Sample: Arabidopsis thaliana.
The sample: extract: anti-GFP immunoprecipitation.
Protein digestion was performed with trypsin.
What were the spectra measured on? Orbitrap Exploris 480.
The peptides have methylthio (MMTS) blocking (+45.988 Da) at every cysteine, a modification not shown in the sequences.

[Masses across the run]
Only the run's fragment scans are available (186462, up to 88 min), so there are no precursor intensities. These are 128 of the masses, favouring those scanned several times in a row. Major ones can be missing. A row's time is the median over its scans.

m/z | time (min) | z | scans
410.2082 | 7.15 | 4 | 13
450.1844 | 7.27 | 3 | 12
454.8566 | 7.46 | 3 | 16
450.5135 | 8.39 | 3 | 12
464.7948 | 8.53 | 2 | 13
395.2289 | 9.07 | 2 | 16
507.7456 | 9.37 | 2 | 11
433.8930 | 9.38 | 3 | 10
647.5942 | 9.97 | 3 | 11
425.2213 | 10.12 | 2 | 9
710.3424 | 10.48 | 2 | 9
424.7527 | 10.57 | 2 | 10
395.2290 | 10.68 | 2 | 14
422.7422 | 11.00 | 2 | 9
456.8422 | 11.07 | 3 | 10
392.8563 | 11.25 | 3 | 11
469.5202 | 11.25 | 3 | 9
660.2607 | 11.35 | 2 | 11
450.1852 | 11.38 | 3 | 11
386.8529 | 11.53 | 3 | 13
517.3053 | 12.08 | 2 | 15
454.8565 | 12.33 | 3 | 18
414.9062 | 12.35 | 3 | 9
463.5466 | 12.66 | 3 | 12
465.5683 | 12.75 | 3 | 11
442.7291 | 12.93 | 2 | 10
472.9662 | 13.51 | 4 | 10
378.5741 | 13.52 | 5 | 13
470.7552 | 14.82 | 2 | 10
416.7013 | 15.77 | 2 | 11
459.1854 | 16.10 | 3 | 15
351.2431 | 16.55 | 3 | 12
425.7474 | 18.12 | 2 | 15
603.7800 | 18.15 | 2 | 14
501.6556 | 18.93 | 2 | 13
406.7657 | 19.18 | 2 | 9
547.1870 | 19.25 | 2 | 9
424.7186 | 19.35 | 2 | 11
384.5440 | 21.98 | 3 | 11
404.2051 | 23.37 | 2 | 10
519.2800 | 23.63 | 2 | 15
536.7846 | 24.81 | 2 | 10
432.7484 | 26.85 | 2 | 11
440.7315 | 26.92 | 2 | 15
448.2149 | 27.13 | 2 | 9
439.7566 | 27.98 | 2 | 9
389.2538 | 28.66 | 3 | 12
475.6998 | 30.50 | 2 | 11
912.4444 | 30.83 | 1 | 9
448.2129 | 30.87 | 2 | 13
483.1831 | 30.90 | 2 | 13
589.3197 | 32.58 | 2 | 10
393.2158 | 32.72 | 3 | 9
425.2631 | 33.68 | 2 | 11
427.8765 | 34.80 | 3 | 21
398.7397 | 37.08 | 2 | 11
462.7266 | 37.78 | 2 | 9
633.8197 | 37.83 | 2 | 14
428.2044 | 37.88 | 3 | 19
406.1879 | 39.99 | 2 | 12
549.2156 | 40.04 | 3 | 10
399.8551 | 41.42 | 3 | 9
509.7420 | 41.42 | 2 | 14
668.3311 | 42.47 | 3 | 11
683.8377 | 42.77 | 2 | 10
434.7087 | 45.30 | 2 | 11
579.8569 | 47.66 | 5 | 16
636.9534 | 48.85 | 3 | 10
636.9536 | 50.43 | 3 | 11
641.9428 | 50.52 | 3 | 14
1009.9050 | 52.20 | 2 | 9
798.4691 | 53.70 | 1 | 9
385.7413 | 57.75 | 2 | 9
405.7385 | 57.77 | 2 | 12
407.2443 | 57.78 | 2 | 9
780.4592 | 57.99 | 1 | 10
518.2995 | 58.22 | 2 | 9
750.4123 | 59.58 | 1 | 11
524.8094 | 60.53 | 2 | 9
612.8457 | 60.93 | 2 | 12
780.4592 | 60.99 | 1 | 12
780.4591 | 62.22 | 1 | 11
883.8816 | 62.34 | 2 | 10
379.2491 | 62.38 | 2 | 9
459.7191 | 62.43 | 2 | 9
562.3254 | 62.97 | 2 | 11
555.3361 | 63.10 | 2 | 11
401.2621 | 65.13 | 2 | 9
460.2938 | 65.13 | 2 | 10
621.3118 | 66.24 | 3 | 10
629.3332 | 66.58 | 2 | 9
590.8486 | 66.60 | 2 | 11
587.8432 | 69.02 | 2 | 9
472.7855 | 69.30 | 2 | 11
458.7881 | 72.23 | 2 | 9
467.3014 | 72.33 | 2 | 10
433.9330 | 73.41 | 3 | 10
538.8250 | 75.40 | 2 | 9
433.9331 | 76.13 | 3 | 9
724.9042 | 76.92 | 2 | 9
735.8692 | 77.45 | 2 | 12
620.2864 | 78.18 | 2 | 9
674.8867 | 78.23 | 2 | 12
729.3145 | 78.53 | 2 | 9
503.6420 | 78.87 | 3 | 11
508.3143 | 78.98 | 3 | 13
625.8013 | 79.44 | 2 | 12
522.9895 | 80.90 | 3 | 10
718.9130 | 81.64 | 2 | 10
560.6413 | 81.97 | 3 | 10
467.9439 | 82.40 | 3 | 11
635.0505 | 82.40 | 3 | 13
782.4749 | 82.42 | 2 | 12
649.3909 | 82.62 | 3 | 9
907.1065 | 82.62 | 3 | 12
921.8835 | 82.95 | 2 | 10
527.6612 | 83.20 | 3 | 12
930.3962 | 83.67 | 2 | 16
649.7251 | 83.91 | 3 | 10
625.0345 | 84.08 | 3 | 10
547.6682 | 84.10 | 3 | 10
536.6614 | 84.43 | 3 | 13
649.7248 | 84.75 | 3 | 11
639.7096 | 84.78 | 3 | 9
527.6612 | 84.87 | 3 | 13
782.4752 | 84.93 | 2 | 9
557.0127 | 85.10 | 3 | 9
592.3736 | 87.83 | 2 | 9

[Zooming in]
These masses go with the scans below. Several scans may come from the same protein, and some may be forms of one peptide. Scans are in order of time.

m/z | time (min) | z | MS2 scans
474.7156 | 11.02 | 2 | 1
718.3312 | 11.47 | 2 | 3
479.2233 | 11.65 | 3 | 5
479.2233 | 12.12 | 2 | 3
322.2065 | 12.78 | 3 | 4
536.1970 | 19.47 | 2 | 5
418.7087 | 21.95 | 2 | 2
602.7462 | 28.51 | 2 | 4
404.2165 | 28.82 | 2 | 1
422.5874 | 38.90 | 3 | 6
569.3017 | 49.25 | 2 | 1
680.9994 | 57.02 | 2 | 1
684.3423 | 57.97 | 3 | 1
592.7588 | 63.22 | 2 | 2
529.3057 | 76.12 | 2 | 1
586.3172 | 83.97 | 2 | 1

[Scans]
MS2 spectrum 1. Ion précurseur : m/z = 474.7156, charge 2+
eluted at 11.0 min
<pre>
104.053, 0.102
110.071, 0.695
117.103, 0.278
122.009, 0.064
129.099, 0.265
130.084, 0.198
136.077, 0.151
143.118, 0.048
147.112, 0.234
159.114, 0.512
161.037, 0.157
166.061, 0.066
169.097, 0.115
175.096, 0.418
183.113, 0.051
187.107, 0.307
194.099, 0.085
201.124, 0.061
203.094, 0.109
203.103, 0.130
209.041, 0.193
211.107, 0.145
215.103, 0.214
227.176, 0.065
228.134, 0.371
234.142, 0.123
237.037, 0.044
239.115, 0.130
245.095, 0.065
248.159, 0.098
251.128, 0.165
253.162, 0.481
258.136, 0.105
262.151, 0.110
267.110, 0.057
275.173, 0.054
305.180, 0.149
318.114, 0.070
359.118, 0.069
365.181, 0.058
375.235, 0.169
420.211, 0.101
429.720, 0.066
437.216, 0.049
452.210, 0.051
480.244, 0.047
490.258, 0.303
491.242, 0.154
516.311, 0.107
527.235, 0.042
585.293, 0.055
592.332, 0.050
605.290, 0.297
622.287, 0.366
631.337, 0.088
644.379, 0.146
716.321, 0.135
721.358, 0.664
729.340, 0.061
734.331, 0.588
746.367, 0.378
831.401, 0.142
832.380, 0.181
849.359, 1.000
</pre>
Top candidate: VDEDDLSR - near certain, 99%
From: ESCRT-related protein CHMP1B (CHMP1B, Q9SSM4)
Marked peaks:
  187.11 a2
  215.10 b2
  262.15 y2
  375.24 y3
  490.26 y4
  605.29 y5
  716.32 y6-H2O
  734.33 y6
  849.36 y7
Likely co-fragmented peptide: AMDDAGLQK [z=2] - y1 147.11, y2 275.17, b3 318.11, y5 516.31, y6 631.34, y7 746.37

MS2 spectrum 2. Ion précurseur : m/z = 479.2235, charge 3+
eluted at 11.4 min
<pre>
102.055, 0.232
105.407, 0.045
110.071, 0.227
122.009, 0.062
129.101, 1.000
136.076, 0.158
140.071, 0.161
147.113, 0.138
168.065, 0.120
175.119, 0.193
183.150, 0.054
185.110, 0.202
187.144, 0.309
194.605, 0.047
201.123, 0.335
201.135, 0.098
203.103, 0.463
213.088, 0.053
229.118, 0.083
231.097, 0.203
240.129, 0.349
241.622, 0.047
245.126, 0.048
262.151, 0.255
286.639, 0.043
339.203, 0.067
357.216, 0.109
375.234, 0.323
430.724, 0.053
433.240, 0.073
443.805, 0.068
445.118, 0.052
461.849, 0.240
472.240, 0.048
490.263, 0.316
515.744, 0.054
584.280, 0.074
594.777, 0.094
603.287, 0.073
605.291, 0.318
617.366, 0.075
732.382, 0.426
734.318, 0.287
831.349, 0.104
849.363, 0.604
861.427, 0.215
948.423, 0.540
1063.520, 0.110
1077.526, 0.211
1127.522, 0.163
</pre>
Compared with scan 1, this peptide measures about 487.23 Da heavier. Recurring here: scan 1's y2, y3, y4, y5, y6 and y7.
Top candidate: TEEKVDEDDLSR - near certain, 99%
From: ESCRT-related protein CHMP1B (CHMP1B, Q9SSM4)
Marked peaks:
  102.06 E immonium
  175.12 y1
  201.12 LS internal
  203.10 a2
  213.09 b2-H2O
  229.12 DL internal
  231.10 b2
  245.13 y2-NH3
  262.15 y2
  339.20 EKV-H2O internal
  357.22 EKV internal
  375.23 y3
  472.24 EKVD internal
  490.26 y4
  594.78 y10-NH3^2+
  603.29 y10^2+
  605.29 y5
  734.32 y6
  831.35 y7-H2O
  849.36 y7
  948.42 y8

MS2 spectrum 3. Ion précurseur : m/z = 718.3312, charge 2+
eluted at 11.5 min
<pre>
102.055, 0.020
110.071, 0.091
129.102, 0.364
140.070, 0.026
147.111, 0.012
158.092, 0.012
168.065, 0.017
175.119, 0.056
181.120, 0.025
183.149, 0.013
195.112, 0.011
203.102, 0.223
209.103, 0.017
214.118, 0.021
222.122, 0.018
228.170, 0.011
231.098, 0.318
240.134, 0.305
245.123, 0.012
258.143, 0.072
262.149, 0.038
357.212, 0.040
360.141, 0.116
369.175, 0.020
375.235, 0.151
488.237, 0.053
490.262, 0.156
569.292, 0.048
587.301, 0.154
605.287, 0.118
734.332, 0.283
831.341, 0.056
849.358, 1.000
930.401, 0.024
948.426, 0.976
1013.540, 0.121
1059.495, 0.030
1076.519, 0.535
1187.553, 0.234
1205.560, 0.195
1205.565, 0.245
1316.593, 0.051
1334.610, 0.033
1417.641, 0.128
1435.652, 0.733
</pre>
Same neutral mass as scan 2, at another charge and at about the same time. Shared peaks include scan 2's y1, y2, y3, y4, y5, y6, y7 and y8.
Top candidate: TEEKVDEDDLSR - near certain, 99%
From: ESCRT-related protein CHMP1B (CHMP1B, Q9SSM4)
Marked peaks:
  102.06 E immonium
  158.09 y1-NH3
  175.12 y1
  203.10 a2
  228.17 KV internal
  231.10 b2
  240.13 EK-H2O internal
  245.12 y2-NH3
  258.14 EK internal
  262.15 y2
  357.21 EKV internal
  360.14 b3
  375.24 y3
  488.24 b4
  490.26 y4
  569.29 b5-H2O
  587.30 b5
  605.29 y5
  734.33 y6
  831.34 y7-H2O
  849.36 y7
  948.43 y8
  1059.50 y9-NH3
  1076.52 y9
  1187.55 y10-H2O
  1205.57 y10
  1316.59 y11-H2O
  1334.61 y11
  1435.65 precursor

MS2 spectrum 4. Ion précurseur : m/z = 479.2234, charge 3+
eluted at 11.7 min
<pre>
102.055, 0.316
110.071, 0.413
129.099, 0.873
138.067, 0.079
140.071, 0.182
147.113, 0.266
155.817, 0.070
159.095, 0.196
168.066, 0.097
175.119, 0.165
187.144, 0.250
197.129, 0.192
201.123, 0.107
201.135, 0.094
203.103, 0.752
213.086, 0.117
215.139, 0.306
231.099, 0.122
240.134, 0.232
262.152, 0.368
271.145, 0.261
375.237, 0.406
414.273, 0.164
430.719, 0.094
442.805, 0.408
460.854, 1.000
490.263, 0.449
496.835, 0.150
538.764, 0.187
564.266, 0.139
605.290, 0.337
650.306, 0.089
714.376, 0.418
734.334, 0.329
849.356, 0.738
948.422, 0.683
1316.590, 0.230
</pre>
The same precursor as scan 2 and at about the same time. Shared peaks include that scan's y1, y2, y3, y4, y5, y6, y7 and y8.
Top candidate: TEEKVDEDDLSR - near certain, 99%
From: ESCRT-related protein CHMP1B (CHMP1B, Q9SSM4)
Marked peaks:
  102.06 E immonium
  175.12 y1
  201.12 LS internal
  203.10 a2
  213.09 b2-H2O
  231.10 b2
  262.15 y2
  375.24 y3
  490.26 y4
  538.76 y9^2+
  605.29 y5
  734.33 y6
  849.36 y7
  948.42 y8
  1316.59 y11-H2O

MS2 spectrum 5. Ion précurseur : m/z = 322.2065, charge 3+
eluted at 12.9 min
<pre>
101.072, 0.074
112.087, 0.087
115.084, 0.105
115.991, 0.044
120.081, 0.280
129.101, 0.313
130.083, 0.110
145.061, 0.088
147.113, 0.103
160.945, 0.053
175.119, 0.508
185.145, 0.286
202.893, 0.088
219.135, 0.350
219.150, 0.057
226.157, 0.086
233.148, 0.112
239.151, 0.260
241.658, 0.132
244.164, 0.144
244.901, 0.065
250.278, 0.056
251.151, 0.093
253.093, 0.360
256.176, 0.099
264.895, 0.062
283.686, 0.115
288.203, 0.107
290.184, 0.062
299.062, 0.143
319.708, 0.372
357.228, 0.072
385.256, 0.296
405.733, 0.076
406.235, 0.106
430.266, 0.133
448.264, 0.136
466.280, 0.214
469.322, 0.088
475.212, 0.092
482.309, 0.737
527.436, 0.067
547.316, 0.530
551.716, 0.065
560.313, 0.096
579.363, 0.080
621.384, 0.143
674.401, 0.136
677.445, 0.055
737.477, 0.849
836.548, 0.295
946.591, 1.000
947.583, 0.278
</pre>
Top candidate: QVVRPPLR - near certain, 99%
From: 12S seed storage protein CRC (CRC, Q96318)
Marked peaks:
  101.07 a1
  112.09 R-NH3 immonium
  175.12 y1
  233.15 b4-H2O^2+
  241.66 y4^2+
  288.20 y2
  319.71 y5^2+
  385.26 y3
  466.28 b4-NH3
  482.31 y4
  621.38 y5-NH3
  737.48 y6
  836.55 y7

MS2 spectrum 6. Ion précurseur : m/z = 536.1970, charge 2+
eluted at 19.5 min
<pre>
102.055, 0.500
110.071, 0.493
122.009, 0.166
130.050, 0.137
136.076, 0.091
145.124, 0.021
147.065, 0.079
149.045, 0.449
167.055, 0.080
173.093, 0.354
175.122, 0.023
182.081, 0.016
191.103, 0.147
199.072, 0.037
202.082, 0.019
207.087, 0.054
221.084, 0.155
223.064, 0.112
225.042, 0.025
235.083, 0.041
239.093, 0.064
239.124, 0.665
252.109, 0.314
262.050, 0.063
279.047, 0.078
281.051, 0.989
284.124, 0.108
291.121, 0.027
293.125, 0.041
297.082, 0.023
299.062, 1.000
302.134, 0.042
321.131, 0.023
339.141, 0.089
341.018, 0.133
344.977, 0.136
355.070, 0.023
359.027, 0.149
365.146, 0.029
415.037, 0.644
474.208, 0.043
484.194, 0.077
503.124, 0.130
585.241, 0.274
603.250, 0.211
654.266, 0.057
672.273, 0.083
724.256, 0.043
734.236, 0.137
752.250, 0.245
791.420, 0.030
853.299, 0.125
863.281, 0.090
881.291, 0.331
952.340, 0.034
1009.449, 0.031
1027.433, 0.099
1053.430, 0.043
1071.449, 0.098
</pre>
Top candidate: HNSYTCEAT - near certain, 99%
Marked peaks:
  102.06 y1-H2O
  110.07 H immonium
  136.08 Y immonium
  173.09 y2-H2O
  191.10 y2
  235.08 b2-NH3
  252.11 b2
  293.13 b5-H2O^2+
  302.13 y3-H2O
  321.13 b3-H2O
  339.14 b3
  365.15 NSY internal
  484.19 b4-H2O
  585.24 b5-H2O
  603.25 b5
  724.26 a6
  734.24 b6-H2O
  752.25 b6
  853.30 a7
  863.28 b7-H2O
  881.29 b7

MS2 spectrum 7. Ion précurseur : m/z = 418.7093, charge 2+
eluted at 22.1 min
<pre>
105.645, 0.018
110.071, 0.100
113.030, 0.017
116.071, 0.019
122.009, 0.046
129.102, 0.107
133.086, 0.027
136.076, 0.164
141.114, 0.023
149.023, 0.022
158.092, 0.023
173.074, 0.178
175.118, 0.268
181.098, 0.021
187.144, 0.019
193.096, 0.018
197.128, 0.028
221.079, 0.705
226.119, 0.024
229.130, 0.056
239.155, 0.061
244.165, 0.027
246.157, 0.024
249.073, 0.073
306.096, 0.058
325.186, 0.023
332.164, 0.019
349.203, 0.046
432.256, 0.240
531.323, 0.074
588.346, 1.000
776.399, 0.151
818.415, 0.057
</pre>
Top candidate: CVGVSVAR - near certain, 99%
From: 12S seed storage protein CRC (CRC, Q96318)
Marked peaks:
  122.01 a1
  158.09 y1-NH3
  175.12 y1
  221.08 a2
  229.13 y2-NH3
  246.16 y2
  249.07 b2
  306.10 b3
  432.26 y4
  531.32 y5
  588.35 y6

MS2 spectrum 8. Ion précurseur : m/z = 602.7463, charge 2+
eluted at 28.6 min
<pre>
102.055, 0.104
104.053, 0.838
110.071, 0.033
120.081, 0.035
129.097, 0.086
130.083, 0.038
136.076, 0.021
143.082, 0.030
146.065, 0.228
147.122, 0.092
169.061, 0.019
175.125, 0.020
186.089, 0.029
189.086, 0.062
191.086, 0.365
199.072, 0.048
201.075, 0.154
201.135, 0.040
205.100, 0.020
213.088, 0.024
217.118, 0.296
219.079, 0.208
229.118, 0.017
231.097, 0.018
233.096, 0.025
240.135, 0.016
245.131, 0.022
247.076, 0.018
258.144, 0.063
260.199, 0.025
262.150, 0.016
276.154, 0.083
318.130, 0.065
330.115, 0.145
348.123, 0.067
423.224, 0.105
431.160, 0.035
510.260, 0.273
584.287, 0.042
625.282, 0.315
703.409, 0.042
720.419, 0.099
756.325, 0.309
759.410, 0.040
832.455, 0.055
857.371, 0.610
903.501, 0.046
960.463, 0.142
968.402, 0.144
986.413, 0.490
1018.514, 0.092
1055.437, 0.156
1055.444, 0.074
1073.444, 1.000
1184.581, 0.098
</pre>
Top candidate: MSETMDSFEK - near certain, 99%
From: ESCRT-related protein CHMP1B (CHMP1B, Q9SSM4) (or a close relative)
Marked peaks:
  102.06 E immonium
  104.05 M immonium
  120.08 F immonium
  191.09 a2
  205.10 TM-CO internal
  213.09 ET-H2O internal
  219.08 b2
  231.10 ET internal
  233.10 TM internal
  247.08 MD internal
  258.14 y2-H2O
  276.15 y2
  318.13 SET internal
  330.12 b3-H2O
  348.12 b3
  423.22 y3
  431.16 b4-H2O
  510.26 y4
  625.28 y5
  756.33 y6
  857.37 y7
  968.40 y8-H2O
  986.41 y8
  1055.44 y9-H2O
  1073.44 y9

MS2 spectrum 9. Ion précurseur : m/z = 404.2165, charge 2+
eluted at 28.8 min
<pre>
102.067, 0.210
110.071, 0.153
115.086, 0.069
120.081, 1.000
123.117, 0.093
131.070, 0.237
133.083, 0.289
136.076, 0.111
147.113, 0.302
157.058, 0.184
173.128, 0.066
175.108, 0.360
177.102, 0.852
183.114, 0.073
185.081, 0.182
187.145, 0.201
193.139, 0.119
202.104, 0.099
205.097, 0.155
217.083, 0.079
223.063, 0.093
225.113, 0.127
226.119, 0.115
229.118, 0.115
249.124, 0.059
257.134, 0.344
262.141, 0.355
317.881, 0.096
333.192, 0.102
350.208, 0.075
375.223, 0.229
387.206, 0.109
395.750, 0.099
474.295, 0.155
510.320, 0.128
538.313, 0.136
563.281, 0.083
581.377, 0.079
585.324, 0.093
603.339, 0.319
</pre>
Top candidate: GFEVIDK - near certain, 99%
From: Peroxidase 67 (PER67, Q9LVL2) (or a close relative)
Marked peaks:
  120.08 F immonium
  147.11 y1
  177.10 a2
  205.10 b2
  229.12 EV internal
  262.14 y2
  375.22 y3
  474.30 y4
  585.32 y5-H2O
  603.34 y5

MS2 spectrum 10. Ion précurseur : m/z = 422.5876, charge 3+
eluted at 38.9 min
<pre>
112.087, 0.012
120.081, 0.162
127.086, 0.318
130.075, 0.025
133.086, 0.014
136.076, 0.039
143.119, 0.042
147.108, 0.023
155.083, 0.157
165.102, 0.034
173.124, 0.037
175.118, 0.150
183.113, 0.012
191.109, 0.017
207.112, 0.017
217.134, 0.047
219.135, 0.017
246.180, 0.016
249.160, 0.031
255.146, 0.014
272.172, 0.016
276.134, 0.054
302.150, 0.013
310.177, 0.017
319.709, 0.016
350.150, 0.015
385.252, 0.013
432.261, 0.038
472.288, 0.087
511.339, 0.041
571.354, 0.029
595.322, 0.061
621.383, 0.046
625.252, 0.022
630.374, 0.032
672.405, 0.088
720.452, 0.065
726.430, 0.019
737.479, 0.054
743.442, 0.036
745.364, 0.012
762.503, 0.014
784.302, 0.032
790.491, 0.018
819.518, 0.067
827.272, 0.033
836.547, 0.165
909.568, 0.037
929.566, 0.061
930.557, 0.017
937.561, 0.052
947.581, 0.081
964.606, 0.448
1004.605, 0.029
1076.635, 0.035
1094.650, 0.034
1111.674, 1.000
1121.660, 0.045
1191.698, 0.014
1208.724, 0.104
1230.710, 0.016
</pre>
Against scan 5, the neutral mass is about 301.14 Da heavier. The peaks in common include scan 5's y1, y3, y5^2+, y6 and y7.
Top candidate: GPFQVVRPPLR - near certain, 98%
From: 12S seed storage protein CRC (CRC, Q96318)
Marked peaks:
  112.09 R-NH3 immonium
  120.08 F immonium
  127.09 a2
  155.08 b2
  175.12 y1
  276.13 FQ internal
  302.15 b3
  319.71 y5^2+
  385.25 y3
  621.38 y5-NH3
  720.45 y6-NH3
  737.48 y6
  819.52 y7-NH3
  836.55 y7
  947.58 y8-NH3
  964.61 y8
  1094.65 y9-NH3
  1111.67 y9
  1191.70 y10-NH3
  1208.72 y10
Likely co-fragmented peptide: VATVSLPR [z=2] - y2 272.17, y4 472.29, y5 571.35, y6 672.41, y7 743.44

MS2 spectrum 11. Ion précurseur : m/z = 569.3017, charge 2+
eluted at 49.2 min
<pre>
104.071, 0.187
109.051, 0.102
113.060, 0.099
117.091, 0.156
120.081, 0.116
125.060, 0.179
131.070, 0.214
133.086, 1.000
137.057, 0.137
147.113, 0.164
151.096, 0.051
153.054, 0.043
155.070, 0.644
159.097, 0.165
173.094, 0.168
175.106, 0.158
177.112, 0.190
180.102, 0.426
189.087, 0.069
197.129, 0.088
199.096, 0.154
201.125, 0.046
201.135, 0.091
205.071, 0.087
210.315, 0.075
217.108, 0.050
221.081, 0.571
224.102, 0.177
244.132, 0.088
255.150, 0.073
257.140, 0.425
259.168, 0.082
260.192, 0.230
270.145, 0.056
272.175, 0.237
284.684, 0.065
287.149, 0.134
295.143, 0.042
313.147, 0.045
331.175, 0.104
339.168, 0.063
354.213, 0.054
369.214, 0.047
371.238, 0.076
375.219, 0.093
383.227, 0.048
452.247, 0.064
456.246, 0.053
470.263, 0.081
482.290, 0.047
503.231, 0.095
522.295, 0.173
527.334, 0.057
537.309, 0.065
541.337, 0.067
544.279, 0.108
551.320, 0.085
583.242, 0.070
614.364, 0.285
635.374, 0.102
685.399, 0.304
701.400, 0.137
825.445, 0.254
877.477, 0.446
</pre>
Top candidate: LM[+15.9949]NQIFDLK - very likely, 90%
From: ESCRT-related protein CHMP1B (CHMP1B, Q9SSM4)
Marked peaks:
  120.08 F immonium
  147.11 y1
  197.13 b2-CH4SO
  375.22 y3
  503.23 b4
  522.30 y4
  635.37 y5
  877.48 y7

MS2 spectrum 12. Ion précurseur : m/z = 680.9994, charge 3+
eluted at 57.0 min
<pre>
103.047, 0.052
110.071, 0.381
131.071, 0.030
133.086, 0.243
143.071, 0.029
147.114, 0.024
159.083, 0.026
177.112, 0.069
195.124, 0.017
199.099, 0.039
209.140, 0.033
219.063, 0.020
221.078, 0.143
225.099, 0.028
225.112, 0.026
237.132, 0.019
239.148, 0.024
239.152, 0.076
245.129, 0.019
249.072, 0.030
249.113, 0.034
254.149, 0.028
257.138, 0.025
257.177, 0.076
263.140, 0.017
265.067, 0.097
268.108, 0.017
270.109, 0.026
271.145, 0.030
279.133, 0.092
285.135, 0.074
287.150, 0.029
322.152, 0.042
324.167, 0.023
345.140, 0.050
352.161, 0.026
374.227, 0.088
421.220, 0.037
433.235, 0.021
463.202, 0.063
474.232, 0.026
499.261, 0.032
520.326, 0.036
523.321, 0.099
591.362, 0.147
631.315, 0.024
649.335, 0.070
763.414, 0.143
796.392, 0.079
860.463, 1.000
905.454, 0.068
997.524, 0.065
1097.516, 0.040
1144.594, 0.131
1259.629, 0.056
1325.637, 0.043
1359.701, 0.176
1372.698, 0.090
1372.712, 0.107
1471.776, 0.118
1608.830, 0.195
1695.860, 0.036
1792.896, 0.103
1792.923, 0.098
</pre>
Top candidate: VCPSHVLDFHPGDAFVVR - near certain, 99%
From: Beta carbonic anhydrase 2, chloroplastic (BCA2, P42737)
Marked peaks:
  110.07 H immonium
  221.08 a2
  225.10 SH internal
  249.07 b2
  257.14 FH-CO internal
  270.11 PGD internal
  285.14 FH internal
  322.15 PSH internal
  324.17 SHV internal
  421.22 PSHV internal
  499.26 y9^2+
  520.33 y4
  591.36 y5
  649.34 PSHVLD internal
  763.41 y7
  860.46 y8
  997.52 y9
  1144.59 y10
  1259.63 y11
  1372.70 y12
  1471.78 y13
  1608.83 y14
  1695.86 y15
  1792.92 y16

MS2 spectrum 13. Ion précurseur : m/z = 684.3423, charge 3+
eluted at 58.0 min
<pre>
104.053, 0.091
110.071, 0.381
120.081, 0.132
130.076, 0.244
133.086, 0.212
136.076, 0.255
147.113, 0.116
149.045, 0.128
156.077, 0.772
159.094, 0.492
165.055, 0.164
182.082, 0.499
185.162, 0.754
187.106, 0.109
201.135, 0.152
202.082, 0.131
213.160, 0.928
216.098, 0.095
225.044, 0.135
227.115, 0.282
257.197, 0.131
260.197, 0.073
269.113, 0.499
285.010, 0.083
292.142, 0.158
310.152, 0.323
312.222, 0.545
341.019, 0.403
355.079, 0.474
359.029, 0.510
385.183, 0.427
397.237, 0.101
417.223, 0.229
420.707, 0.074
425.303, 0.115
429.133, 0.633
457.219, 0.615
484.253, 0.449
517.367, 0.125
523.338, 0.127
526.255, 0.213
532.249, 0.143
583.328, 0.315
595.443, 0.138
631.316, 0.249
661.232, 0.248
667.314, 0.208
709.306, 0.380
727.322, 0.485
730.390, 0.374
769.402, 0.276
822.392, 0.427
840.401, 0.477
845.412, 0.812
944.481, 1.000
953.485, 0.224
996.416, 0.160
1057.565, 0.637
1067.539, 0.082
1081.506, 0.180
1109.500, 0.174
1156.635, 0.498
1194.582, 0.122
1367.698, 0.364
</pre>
Top candidate: WHKSSWFHLLSASYDGK as its M+2 isotope - toss-up, 40%
From: Ribosome biogenesis protein WDR12 homolog (WDR12, Q9LF27), if the peptide is right
Marked peaks:
  110.07 H immonium
  120.08 F immonium
  136.08 Y immonium
  147.11 y1
  159.09 W immonium
  187.11 y2-NH3
  420.71 y8^2+
  709.31 y7-H2O
  727.32 y7
  822.39 y8-H2O
  840.40 y8
  953.49 y9

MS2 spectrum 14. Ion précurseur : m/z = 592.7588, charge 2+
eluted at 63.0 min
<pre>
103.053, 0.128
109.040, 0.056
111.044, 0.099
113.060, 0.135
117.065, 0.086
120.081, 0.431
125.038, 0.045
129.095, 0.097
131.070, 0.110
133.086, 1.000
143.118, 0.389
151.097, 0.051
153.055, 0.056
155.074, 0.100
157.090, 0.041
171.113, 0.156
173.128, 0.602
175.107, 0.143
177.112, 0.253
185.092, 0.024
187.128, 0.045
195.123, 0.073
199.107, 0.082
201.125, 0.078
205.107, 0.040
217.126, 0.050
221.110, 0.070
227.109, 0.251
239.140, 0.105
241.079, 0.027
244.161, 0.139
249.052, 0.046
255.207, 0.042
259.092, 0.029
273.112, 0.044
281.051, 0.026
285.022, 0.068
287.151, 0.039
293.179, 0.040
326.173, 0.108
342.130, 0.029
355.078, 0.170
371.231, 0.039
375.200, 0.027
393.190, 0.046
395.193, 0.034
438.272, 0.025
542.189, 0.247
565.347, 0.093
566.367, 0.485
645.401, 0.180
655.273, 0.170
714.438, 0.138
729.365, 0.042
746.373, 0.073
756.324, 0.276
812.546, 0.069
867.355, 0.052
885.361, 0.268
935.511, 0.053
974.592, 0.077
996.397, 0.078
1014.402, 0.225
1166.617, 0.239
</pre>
Top candidate: GLEETICSMR - near certain, 99%
From: 12S seed storage protein CRC (CRC, Q96318)
Marked peaks:
  143.12 a2
  171.11 b2
  393.19 y3
  542.19 y4
  655.27 y5
  756.32 y6
  867.36 y7-H2O
  885.36 y7
  996.40 y8-H2O
  1014.40 y8

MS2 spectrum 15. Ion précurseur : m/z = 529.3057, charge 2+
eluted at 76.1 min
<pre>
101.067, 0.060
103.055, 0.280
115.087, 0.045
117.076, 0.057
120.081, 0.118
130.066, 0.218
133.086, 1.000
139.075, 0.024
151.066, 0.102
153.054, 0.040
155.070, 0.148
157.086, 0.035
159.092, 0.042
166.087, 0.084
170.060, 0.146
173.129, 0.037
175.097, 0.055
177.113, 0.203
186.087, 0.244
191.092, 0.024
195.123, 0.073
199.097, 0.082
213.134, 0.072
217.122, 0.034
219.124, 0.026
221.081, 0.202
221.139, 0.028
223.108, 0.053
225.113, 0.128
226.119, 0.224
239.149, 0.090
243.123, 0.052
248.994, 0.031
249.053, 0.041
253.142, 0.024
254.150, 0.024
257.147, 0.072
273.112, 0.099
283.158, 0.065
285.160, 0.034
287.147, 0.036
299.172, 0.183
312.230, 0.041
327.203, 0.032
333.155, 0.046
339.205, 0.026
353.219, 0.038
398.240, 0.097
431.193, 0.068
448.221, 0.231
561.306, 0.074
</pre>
Top candidate: GQLVVIPQGF - near certain, 99%
From: 12S seed storage protein CRC (CRC, Q96318)
Marked peaks:
  120.08 F immonium
  166.09 y1
  186.09 b2
  223.11 y2
  299.17 b3
  312.23 LVV internal
  333.16 y3-H2O
  339.21 IPQ internal
  398.24 b4
  431.19 y4-NH3
  448.22 y4
  561.31 y5

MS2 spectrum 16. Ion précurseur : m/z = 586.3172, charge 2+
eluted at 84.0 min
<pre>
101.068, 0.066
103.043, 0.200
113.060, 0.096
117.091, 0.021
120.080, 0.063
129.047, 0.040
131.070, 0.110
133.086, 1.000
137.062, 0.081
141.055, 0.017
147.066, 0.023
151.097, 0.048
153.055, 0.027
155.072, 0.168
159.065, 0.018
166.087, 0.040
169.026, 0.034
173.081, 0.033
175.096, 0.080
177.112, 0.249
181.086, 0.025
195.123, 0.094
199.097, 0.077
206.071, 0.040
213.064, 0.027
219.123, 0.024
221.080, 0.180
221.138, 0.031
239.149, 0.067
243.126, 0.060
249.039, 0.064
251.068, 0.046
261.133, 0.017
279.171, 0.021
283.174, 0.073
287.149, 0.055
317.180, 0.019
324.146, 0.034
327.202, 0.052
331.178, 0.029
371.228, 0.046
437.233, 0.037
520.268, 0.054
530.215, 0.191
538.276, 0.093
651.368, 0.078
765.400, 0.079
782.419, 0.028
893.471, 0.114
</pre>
Top candidate: HWITINQLF - near certain, 99%
From: Myrosinase 2 (TGG2, Q9C5C2)
Marked peaks:
  120.08 F immonium
  166.09 y1
  279.17 y2
  317.18 b5-H2O^2+
  324.15 b2
  437.23 b3
  520.27 b4-H2O
  538.28 b4
  651.37 b5
  765.40 b6
  893.47 b7

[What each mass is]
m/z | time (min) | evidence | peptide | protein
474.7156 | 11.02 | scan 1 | VDEDDLSR | CHMP1B
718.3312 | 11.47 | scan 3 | TEEKVDEDDLSR | CHMP1B
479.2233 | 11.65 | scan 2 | TEEKVDEDDLSR | CHMP1B
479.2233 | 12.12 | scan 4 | TEEKVDEDDLSR | CHMP1B
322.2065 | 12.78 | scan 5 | QVVRPPLR | CRC
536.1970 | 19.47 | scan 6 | HNSYTCEAT | -
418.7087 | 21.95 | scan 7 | CVGVSVAR | CRC
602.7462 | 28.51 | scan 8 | MSETMDSFEK | CHMP1B (or a close relative)
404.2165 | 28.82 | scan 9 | GFEVIDK | PER67 (or a close relative)
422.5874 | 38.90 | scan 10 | GPFQVVRPPLR | CRC
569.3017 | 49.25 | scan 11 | LM[+15.9949]NQIFDLK | CHMP1B
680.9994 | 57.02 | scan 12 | VCPSHVLDFHPGDAFVVR | BCA2
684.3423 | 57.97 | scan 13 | WHKSSWFHLLSASYDGK as its M+2 isotope (only a guess) | WDR12, if the peptide is right
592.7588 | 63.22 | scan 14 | GLEETICSMR | CRC
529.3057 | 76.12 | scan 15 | GQLVVIPQGF | CRC
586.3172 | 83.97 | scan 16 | HWITINQLF | TGG2

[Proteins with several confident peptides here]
- Scans 1, 2, 3, 4, 8 and 11: 4 peptides of ESCRT-related protein CHMP1B (CHMP1B, Q9SSM4). These scans cover residues 7-15, 114-123 and 183-194 of its 203 residues. 1 of the peptides could also come from a close relative.
- Scans 5, 7, 10, 14 and 15: 5 peptides of 12S seed storage protein CRC (CRC, Q96318). These scans cover residues 70-77, 306-316, 334-343 and 432-441 of its 524 residues.